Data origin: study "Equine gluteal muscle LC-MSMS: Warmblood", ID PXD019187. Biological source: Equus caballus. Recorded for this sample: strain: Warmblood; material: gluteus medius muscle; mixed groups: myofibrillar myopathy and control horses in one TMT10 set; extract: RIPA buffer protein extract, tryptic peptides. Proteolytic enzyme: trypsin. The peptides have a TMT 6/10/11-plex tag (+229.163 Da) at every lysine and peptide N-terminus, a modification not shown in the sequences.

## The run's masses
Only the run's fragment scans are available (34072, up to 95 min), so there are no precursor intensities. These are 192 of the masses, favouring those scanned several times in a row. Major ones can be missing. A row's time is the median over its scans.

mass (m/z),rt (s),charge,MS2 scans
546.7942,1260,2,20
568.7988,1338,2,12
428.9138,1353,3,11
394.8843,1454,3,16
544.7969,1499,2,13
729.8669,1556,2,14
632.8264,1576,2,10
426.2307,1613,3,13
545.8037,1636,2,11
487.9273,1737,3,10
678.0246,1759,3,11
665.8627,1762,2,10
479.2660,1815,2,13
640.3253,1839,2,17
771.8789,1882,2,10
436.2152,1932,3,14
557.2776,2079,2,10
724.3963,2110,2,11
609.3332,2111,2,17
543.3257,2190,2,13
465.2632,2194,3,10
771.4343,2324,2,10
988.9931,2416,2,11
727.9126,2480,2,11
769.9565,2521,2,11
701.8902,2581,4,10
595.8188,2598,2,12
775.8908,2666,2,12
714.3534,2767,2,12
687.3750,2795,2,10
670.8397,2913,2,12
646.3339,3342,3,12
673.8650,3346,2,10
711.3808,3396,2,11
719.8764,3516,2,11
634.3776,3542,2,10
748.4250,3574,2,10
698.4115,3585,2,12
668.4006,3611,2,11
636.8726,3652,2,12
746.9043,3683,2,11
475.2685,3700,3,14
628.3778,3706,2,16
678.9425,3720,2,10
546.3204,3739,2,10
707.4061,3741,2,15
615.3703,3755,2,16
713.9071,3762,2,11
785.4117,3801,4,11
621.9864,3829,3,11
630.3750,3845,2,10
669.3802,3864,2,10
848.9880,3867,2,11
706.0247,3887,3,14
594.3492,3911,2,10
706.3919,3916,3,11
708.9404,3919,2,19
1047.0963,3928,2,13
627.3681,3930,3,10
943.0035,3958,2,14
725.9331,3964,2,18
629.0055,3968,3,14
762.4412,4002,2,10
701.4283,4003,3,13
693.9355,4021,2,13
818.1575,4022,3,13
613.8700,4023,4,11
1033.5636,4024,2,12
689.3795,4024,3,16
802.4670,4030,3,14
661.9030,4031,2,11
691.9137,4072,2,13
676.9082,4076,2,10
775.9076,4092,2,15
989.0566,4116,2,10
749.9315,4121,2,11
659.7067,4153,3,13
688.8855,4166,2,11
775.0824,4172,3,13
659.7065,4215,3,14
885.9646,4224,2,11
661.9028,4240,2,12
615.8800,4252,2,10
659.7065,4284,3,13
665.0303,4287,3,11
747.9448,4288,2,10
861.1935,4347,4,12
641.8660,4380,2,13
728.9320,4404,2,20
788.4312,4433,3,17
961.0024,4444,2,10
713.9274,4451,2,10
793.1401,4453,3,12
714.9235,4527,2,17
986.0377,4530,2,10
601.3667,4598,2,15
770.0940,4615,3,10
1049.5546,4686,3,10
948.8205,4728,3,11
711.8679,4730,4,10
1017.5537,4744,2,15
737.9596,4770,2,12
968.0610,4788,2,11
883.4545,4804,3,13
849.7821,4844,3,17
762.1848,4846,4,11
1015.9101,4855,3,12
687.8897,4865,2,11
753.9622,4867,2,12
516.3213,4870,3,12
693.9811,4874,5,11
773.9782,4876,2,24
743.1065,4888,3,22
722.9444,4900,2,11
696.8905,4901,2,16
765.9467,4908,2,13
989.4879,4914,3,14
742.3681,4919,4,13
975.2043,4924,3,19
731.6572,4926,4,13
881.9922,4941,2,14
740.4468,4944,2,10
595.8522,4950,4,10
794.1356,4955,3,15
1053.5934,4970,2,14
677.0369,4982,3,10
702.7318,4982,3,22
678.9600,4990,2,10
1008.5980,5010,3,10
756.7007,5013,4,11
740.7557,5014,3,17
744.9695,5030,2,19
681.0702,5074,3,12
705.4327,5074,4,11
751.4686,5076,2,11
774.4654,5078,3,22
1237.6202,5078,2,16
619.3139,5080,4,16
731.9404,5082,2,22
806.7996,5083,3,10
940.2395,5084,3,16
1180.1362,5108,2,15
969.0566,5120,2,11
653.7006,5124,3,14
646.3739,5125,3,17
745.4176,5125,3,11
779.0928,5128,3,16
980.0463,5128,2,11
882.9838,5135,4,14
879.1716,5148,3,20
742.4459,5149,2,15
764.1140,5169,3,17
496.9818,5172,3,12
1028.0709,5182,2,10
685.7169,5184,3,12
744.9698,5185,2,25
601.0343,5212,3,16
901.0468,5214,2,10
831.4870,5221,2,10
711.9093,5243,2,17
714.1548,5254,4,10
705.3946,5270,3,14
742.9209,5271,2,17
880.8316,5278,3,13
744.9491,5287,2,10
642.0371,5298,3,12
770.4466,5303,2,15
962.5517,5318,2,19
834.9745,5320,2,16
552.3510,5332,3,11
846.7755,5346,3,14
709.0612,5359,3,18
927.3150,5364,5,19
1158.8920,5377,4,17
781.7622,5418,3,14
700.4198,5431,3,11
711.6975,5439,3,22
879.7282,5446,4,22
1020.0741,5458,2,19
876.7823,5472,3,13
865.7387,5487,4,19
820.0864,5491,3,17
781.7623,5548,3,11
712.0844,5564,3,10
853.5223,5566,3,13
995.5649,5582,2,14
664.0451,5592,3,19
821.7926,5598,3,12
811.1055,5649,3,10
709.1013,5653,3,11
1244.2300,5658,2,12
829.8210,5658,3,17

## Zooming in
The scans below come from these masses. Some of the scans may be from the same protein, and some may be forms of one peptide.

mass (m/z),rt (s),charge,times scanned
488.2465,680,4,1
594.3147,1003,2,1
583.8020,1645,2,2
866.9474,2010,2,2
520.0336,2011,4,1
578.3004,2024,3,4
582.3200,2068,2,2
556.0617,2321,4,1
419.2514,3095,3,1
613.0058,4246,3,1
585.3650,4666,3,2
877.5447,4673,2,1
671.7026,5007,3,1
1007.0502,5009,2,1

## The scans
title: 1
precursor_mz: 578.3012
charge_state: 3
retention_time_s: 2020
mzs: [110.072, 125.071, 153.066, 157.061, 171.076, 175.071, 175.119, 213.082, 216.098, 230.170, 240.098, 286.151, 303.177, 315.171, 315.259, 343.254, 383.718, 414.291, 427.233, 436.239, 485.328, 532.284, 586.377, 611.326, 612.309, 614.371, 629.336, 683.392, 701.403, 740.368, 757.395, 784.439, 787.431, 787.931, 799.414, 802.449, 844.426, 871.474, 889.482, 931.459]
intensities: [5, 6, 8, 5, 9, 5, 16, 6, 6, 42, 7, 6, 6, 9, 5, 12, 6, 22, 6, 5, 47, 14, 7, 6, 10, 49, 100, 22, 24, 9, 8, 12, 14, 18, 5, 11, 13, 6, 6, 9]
Sequence: LAAESTSSQPTQQR - 0.99
Protein: Dystrobrevin alpha (DTNA, A0A3Q2HM77)
Annotation:
int SS-H2O 157.06
int SS 175.07
y1+ 175.12
int SQ 216.10
intact tag 230.17
y2-NH3+ 286.15
y2+ 303.18
y5++ 315.17
a1+ 315.26
b1+ 343.25
b2+ 414.29
b3+ 485.33
y4+ 532.28
a4+ 586.38
y5-H2O+ 611.33
y5-NH3+ 612.31
b4+ 614.37
y5+ 629.34
b5-H2O+ 683.39
b5+ 701.40
y6-NH3+ 740.37
y6+ 757.40
b6-H2O+ 784.44
b6+ 802.45
y7+ 844.43
b7-H2O+ 871.47
b7+ 889.48
y8+ 931.46

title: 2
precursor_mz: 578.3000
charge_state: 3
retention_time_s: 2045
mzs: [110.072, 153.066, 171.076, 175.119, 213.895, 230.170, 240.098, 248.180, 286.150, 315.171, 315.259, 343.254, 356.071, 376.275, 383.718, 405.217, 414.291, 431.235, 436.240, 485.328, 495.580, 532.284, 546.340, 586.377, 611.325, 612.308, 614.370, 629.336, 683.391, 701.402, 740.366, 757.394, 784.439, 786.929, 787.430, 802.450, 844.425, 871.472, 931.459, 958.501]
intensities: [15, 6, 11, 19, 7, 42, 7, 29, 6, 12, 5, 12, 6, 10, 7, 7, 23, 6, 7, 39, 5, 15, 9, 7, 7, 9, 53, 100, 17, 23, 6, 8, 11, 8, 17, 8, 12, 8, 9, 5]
The same precursor as scan 1 and at about the same time. The peaks in common include scan 1's b6+, y1+, y4+, y5+, y5++, y6+, y7+ and y8+.
Sequence: LAAESTSSQPTQQR - 0.99
Protein: Dystrobrevin alpha (DTNA, A0A3Q2HM77)
Annotation:
y1+ 175.12
intact tag 230.17
y2-NH3+ 286.15
y5++ 315.17
a1+ 315.26
b1+ 343.25
b2+ 414.29
y3+ 431.24
b3+ 485.33
y4+ 532.28
a4+ 586.38
y5-H2O+ 611.33
y5-NH3+ 612.31
b4+ 614.37
y5+ 629.34
b5-H2O+ 683.39
b5+ 701.40
y6-NH3+ 740.37
y6+ 757.39
b6-H2O+ 784.44
b6+ 802.45
y7+ 844.43
b7-H2O+ 871.47
y8+ 931.46
b8-H2O+ 958.50

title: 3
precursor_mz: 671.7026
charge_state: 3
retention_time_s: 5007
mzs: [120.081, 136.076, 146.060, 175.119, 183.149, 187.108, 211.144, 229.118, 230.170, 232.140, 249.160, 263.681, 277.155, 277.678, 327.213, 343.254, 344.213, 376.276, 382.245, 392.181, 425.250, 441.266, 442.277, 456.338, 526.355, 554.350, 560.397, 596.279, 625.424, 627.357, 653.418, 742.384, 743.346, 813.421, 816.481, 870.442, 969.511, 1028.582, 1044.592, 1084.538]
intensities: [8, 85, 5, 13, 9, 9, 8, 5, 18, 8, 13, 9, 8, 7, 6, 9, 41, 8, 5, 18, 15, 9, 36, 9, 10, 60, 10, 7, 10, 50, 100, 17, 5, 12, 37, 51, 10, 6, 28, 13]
Sequence: NPLVYLDVGADGQPLGR - 0.99
Protein: Peptidyl-prolyl cis-trans isomerase (PPIF, A0A9L0R960)
Annotation:
imm Y 136.08
y1+ 175.12
int PL-CO 183.15
int PL 211.14
int LD 229.12
intact tag 230.17
y2+ 232.14
y5-NH3++ 277.16
y3-H2O+ 327.21
b1+ 344.21
int YLD 392.18
y4-NH3+ 425.25
b2+ 441.27
y4+ 442.28
a3+ 526.36
b3+ 554.35
a4+ 625.42
y6+ 627.36
b4+ 653.42
y7+ 742.38
y8+ 813.42
b5+ 816.48
y9+ 870.44
y10+ 969.51
b7+ 1044.59
y11+ 1084.54

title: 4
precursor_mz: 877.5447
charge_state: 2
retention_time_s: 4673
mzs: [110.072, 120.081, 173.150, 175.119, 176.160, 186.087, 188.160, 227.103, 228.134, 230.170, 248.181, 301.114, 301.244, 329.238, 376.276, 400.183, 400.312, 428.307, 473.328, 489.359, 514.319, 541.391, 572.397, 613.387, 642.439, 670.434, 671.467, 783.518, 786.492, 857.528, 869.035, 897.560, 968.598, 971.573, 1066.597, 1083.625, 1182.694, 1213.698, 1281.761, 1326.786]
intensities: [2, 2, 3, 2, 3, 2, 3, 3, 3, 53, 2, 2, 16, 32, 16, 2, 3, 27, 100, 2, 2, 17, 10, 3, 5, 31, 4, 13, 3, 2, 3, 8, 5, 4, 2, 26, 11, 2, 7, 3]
Sequence: VVLELNADVVPK - 0.99
Protein: Peptidyl-prolyl cis-trans isomerase (PPIF, A0A9L0R960)
Annotation:
int NA 186.09
int LN 228.13
intact tag 230.17
int NAD 301.11
a1+ 301.24
b1+ 329.24
y1+ 376.28
int NADV 400.18
a2+ 400.31
b2+ 428.31
y2+ 473.33
b3+ 541.39
y3+ 572.40
a4+ 642.44
b4+ 670.43
y4+ 671.47
b5+ 783.52
y5+ 786.49
y6+ 857.53
parent-NH3++ 869.04
b6+ 897.56
b7+ 968.60
y7+ 971.57
b8-NH3+ 1066.60
b8+ 1083.63
b9+ 1182.69
y9+ 1213.70
b10+ 1281.76
y10+ 1326.79

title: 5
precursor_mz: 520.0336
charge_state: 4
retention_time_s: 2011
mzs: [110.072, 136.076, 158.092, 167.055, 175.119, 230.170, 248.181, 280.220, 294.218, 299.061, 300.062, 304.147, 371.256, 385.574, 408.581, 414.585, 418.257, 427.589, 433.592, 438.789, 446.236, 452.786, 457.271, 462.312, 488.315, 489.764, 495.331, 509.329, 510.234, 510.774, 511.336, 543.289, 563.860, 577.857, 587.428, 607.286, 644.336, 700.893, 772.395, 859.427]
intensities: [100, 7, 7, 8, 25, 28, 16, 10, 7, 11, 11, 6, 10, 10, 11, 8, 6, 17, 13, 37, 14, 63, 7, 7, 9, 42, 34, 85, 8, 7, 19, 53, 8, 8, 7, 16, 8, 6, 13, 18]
Sequence: KPGYLHSGATPSTM(+15.99)R - 0.99
Protein: Dystrobrevin alpha (DTNA, A0A3Q2HM77)
Annotation:
imm H 110.07
imm Y 136.08
y1-NH3+ 158.09
y1+ 175.12
intact tag 230.17
b1++ 294.22
y5++ 304.15
b3++ 371.26
b6+++ 385.57
b7+++ 414.59
b8+++ 433.59
y4-CH4SO+ 446.24
b4++ 452.79
b9+++ 457.27
b5++ 509.33
y4+ 510.23
y5-CH4SO+ 543.29
b6++ 577.86
b1+ 587.43
y5+ 607.29
y6-CH4SO+ 644.34
y8-CH4SO+ 772.40
y9-CH4SO+ 859.43

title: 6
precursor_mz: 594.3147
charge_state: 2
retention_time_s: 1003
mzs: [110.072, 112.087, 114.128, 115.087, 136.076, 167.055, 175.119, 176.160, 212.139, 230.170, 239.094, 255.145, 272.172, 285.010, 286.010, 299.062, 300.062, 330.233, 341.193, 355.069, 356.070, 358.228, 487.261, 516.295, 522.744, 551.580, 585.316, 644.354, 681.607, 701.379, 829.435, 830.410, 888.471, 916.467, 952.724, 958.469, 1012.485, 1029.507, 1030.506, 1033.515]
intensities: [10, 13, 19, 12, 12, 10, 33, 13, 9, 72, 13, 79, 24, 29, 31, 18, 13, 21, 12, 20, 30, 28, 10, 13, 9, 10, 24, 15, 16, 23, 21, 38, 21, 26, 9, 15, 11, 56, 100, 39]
Sequence: QGTQGAGSPR - 0.99
Protein: Dystrobrevin alpha (DTNA, A0A3Q2HM77)
Annotation:
imm R-NH3 112.09
y1+ 175.12
intact tag 230.17
y2-NH3+ 255.15
y2+ 272.17
a1+ 330.23
y3-H2O+ 341.19
b1+ 358.23
y5+ 487.26
b3+ 516.30
parent-H2O++ 585.32
b4+ 644.35
b5+ 701.38
b7+ 829.44
y9+ 830.41
a8+ 888.47
b8+ 916.47

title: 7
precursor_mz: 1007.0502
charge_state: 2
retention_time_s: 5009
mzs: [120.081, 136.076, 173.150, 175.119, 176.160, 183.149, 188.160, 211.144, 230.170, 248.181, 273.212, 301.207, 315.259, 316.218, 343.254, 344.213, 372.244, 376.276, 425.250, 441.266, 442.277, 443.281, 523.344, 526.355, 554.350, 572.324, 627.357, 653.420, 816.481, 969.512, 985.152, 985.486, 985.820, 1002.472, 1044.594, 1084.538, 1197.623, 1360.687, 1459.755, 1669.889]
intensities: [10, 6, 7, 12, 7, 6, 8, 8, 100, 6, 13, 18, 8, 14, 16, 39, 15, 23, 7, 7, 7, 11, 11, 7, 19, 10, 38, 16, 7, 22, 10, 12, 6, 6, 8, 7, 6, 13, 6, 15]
Same neutral mass as scan 3, in a different charge state and at about the same time. Shared peaks include that scan's b4+, b5+, b7+, y1+, y4+, y6+, y10+ and y11+.
Sequence: NPLVYLDVGADGQPLGR - 0.99
Protein: Peptidyl-prolyl cis-trans isomerase (PPIF, A0A9L0R960)
Annotation:
imm Y 136.08
y1+ 175.12
int PL-CO 183.15
int PL 211.14
intact tag 230.17
a1+ 316.22
b1+ 344.21
y4-NH3+ 425.25
b2+ 441.27
y4+ 442.28
a3+ 526.36
b3+ 554.35
y6+ 627.36
b4+ 653.42
b5+ 816.48
y10+ 969.51
b7+ 1044.59
y11+ 1084.54
y12+ 1197.62
y13+ 1360.69
y14+ 1459.76
y16+ 1669.89

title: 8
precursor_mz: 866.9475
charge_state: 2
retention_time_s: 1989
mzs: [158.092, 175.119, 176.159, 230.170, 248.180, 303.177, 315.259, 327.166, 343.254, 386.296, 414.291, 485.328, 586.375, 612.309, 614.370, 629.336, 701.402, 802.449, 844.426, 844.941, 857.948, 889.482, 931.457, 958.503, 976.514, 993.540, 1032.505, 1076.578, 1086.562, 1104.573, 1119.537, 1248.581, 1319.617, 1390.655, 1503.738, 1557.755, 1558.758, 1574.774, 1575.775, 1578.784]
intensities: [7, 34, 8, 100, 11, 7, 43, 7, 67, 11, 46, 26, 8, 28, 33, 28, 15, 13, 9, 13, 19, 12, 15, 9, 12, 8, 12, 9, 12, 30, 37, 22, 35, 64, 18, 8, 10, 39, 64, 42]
Same neutral mass as scan 1, in a different charge state. Shared peaks include that scan's b5+, b6+, b7+, y1+, y2+, y5+, y7+ and y8+.
Sequence: LAAESTSSQPTQQR - 0.99
Protein: Dystrobrevin alpha (DTNA, A0A3Q2HM77)
Annotation:
y1-NH3+ 158.09
y1+ 175.12
intact tag 230.17
y2+ 303.18
a1+ 315.26
int QPT 327.17
b1+ 343.25
a2+ 386.30
b2+ 414.29
b3+ 485.33
a4+ 586.38
y5-NH3+ 612.31
b4+ 614.37
y5+ 629.34
b5+ 701.40
b6+ 802.45
y7+ 844.43
parent-H2O++ 857.95
b7+ 889.48
y8+ 931.46
b8-H2O+ 958.50
b8+ 976.51
y9+ 1032.51
a9+ 1076.58
b9-H2O+ 1086.56
b9+ 1104.57
y10+ 1119.54
y11+ 1248.58
y12+ 1319.62
y13+ 1390.66

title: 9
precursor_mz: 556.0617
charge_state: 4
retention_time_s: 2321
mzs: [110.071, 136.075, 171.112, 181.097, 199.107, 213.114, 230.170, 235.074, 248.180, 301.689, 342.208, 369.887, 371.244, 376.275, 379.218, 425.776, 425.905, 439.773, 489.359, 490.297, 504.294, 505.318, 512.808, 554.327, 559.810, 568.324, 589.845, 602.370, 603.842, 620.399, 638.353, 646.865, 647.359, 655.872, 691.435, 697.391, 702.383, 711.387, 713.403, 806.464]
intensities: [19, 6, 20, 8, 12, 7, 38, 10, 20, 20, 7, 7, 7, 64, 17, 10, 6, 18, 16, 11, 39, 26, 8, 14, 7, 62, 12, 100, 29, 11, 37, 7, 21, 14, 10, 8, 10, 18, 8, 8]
Sequence: LRLEHEQASQPTPEK - 0.99
Protein: Dystrobrevin alpha (DTNA, A0A3Q2HM77)
Annotation:
imm H 110.07
int PT-CO 171.11
int PT-H2O 181.10
int PT 199.11
intact tag 230.17
y3++ 301.69
b4++ 371.24
y1+ 376.28
b7+++ 379.22
b5++ 439.77
b6++ 504.29
y2+ 505.32
b7-NH3++ 559.81
b7++ 568.32
y3+ 602.37
b8++ 603.84
b9-H2O++ 638.35
b9++ 647.36
b10-H2O++ 702.38
b10++ 711.39

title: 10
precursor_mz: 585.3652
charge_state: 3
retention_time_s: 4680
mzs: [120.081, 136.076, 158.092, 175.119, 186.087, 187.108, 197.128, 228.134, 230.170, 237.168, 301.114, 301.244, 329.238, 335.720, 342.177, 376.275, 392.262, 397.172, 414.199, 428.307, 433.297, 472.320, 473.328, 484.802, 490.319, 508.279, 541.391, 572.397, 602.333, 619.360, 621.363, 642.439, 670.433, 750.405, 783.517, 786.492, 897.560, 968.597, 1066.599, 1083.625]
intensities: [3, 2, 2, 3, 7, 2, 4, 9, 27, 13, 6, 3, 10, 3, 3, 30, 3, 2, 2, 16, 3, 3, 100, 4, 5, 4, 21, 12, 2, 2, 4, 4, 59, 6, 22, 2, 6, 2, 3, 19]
The same neutral mass as scan 4, at another charge and at about the same time. The peaks in common include scan 4's b5+, b6+, b7+, b8+, y1+, y2+, y3+ and y5+.
Sequence: VVLELNADVVPK - 0.99
Protein: Peptidyl-prolyl cis-trans isomerase (PPIF, A0A9L0R960)
Annotation:
int NA-CO 158.09
int NA 186.09
int VP 197.13
int LN 228.13
intact tag 230.17
y2++ 237.17
int NAD 301.11
a1+ 301.24
b1+ 329.24
y1+ 376.28
int LNAD 414.20
b2+ 428.31
y2+ 473.33
b3+ 541.39
y3+ 572.40
a4+ 642.44
b4+ 670.43
b5+ 783.52
y5+ 786.49
b6+ 897.56
b7+ 968.60
b8-NH3+ 1066.60
b8+ 1083.63

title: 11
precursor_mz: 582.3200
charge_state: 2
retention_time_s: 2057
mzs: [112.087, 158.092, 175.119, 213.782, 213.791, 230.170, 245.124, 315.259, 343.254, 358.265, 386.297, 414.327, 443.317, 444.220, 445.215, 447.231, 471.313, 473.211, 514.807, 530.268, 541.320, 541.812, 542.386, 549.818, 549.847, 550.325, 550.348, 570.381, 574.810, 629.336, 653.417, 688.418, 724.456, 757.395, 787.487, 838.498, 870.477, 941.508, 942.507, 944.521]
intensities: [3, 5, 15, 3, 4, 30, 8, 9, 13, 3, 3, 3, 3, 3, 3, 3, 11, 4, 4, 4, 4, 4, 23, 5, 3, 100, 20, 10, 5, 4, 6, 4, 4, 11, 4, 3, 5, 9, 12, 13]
Sequence: LQVM(+15.99)ANSR - 0.99
Protein: Lysine--tRNA ligase (KARS1, A0A5F5PL33)
Annotation:
imm R-NH3 112.09
y1-NH3+ 158.09
y1+ 175.12
intact tag 230.17
y2-NH3+ 245.12
a1+ 315.26
b1+ 343.25
a2+ 443.32
y4+ 447.23
b2+ 471.31
y5-CH4SO+ 530.27
a3+ 542.39
parent-CH4SO++ 550.33
b3+ 570.38
y6-CH4SO+ 629.34
b4-CH4SO+ 653.42
b5-CH4SO+ 724.46
y7-CH4SO+ 757.40
b6-CH4SO+ 838.50

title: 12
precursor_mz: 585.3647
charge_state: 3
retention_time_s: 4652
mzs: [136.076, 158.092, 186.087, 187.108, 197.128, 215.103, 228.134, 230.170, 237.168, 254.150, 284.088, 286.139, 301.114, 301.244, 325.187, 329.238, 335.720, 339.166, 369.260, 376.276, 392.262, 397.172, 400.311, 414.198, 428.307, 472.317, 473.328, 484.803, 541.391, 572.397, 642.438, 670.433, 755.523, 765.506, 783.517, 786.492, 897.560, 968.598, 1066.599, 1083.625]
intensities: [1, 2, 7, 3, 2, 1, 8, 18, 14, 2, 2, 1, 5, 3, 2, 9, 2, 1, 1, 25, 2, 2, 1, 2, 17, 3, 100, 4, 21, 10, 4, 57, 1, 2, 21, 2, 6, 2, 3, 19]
Same precursor as scan 10 and at about the same time. The peaks in common include that scan's b6+, b7+, b8+, y1+, y2+, y2++, y3+ and y5+.
Sequence: VVLELNADVVPK - 0.99
Protein: Peptidyl-prolyl cis-trans isomerase (PPIF, A0A9L0R960)
Annotation:
int NA-CO 158.09
int NA 186.09
int DV-CO 187.11
int VP 197.13
int DV 215.10
int LN 228.13
intact tag 230.17
y2++ 237.17
int ADV 286.14
int NAD 301.11
a1+ 301.24
b1+ 329.24
y1+ 376.28
a2+ 400.31
int LNAD 414.20
b2+ 428.31
y2+ 473.33
b3+ 541.39
y3+ 572.40
a4+ 642.44
b4+ 670.43
a5+ 755.52
b5-H2O+ 765.51
b5+ 783.52
y5+ 786.49
b6+ 897.56
b7+ 968.60
b8-NH3+ 1066.60
b8+ 1083.63

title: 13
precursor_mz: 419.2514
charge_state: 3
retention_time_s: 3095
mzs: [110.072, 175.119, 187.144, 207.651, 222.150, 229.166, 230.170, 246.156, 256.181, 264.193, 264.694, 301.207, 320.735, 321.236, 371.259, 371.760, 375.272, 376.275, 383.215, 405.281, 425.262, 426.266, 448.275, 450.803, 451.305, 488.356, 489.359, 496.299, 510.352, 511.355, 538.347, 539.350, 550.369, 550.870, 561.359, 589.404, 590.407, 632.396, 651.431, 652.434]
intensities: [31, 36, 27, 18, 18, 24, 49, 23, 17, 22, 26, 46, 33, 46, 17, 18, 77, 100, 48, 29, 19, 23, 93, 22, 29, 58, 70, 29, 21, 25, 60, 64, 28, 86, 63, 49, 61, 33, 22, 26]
Sequence: AFLAQIHAR - 0.99
Protein: Dystrobrevin alpha (DTNA, A0A3Q2HM77)
Annotation:
imm H 110.07
y1+ 175.12
intact tag 230.17
y2+ 246.16
b1+ 301.21
y3+ 383.22
b2+ 448.28
y4+ 496.30
b3+ 561.36
b4+ 632.40

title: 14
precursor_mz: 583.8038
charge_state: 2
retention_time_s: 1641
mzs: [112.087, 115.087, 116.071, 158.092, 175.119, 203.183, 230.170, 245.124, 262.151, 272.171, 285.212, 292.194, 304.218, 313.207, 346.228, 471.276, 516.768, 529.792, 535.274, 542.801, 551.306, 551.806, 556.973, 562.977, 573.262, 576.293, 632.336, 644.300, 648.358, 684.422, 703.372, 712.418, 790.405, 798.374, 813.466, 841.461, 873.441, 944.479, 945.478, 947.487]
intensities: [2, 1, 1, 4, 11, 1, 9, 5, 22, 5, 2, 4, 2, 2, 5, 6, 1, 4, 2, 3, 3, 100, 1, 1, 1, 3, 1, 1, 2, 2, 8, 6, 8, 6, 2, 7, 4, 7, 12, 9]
Sequence: M(+15.99)SALQESR - 0.99
Protein: Dystrobrevin alpha (DTNA, A0A3Q2HM77)
Annotation:
imm R-NH3 112.09
y1-NH3+ 158.09
y1+ 175.12
intact tag 230.17
y2-NH3+ 245.12
y2+ 262.15
b3-CH4SO+ 471.28
b3+ 535.27
parent-CH4SO++ 551.81
y5+ 632.34
b4+ 648.36
y6+ 703.37
b5-CH4SO+ 712.42
y7+ 790.41
b6-CH4SO+ 841.46

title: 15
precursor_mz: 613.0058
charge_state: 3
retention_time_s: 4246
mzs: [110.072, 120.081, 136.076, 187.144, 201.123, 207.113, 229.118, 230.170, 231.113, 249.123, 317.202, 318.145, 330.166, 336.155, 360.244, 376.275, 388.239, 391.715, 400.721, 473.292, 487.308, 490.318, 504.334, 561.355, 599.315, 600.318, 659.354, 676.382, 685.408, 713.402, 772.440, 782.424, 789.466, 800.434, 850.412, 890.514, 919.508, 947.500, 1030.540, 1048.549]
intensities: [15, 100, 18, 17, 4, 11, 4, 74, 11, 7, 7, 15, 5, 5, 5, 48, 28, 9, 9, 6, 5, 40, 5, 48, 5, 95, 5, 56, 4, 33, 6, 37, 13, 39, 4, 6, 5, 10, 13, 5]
Sequence: SAPDISFTIDANK - 0.99
Protein: Dystrobrevin alpha (DTNA, A0A3Q2HM77)
Annotation:
imm F 120.08
int IS 201.12
int DI 229.12
intact tag 230.17
int FT-H2O 231.11
int FT 249.12
b1+ 317.20
int SFT-H2O 318.15
int TID 330.17
int SFT 336.16
a2+ 360.24
y1+ 376.28
b2+ 388.24
y2-NH3+ 473.29
y2+ 490.32
y3+ 561.36
b4+ 600.32
y4-NH3+ 659.35
y4+ 676.38
a5+ 685.41
b5+ 713.40
y5-NH3+ 772.44
b6-H2O+ 782.42
y5+ 789.47
b6+ 800.43
y6+ 890.51
a7+ 919.51
b7+ 947.50
b8-H2O+ 1030.54
b8+ 1048.55

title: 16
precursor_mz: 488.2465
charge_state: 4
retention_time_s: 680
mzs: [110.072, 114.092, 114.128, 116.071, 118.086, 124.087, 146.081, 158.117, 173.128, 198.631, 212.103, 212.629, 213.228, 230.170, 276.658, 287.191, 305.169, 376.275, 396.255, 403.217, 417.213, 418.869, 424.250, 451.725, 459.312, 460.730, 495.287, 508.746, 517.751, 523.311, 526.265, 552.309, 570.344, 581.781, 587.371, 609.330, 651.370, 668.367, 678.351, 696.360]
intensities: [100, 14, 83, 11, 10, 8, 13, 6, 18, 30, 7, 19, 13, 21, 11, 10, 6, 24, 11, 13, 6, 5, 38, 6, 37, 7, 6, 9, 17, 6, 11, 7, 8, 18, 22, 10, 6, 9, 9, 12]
Sequence: GHAGGSHSNQHQM(+15.99)K - 0.99
Protein: Dystrobrevin alpha (DTNA, A0A3Q2HM77)
Annotation:
imm H 110.07
b2++ 212.63
intact tag 230.17
b4++ 276.66
b1+ 287.19
b5++ 305.17
y1+ 376.28
a2+ 396.26
b7++ 417.21
b2+ 424.25
b8-H2O++ 451.73
y2-CH4SO+ 459.31
b8++ 460.73
b3+ 495.29
b9-H2O++ 508.75
b9++ 517.75
y2+ 523.31
b4+ 552.31
b10++ 581.78
y3-CH4SO+ 587.37
b5+ 609.33
y3+ 651.37
a6+ 668.37
b6-H2O+ 678.35
b6+ 696.36

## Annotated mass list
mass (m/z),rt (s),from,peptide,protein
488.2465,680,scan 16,GHAGGSHSNQHQM(+15.99)K,DTNA
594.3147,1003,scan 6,QGTQGAGSPR,DTNA
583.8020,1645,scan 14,M(+15.99)SALQESR,DTNA
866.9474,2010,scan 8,LAAESTSSQPTQQR,DTNA
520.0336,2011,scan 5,KPGYLHSGATPSTM(+15.99)R,DTNA
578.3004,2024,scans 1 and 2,LAAESTSSQPTQQR,DTNA
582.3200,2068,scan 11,LQVM(+15.99)ANSR,KARS1
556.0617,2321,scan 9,LRLEHEQASQPTPEK,DTNA
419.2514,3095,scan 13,AFLAQIHAR,DTNA
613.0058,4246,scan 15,SAPDISFTIDANK,DTNA
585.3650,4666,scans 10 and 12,VVLELNADVVPK,PPIF
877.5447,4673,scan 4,VVLELNADVVPK,PPIF
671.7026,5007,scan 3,NPLVYLDVGADGQPLGR,PPIF
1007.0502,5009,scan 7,NPLVYLDVGADGQPLGR,PPIF

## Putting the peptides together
- Scans 1, 2, 5, 6, 8, 9, 13, 14, 15 and 16: 8 peptides of Dystrobrevin alpha (DTNA, A0A3Q2HM77). These scans cover residues 274-287, 471-497, 520-534, 559-566, 587-596 and 702-725 of its 777 residues.
- Scans 3, 4, 7, 10 and 12: 2 peptides of Peptidyl-prolyl cis-trans isomerase (PPIF, A0A9L0R960). These scans cover residues 45-73 of its 277 residues.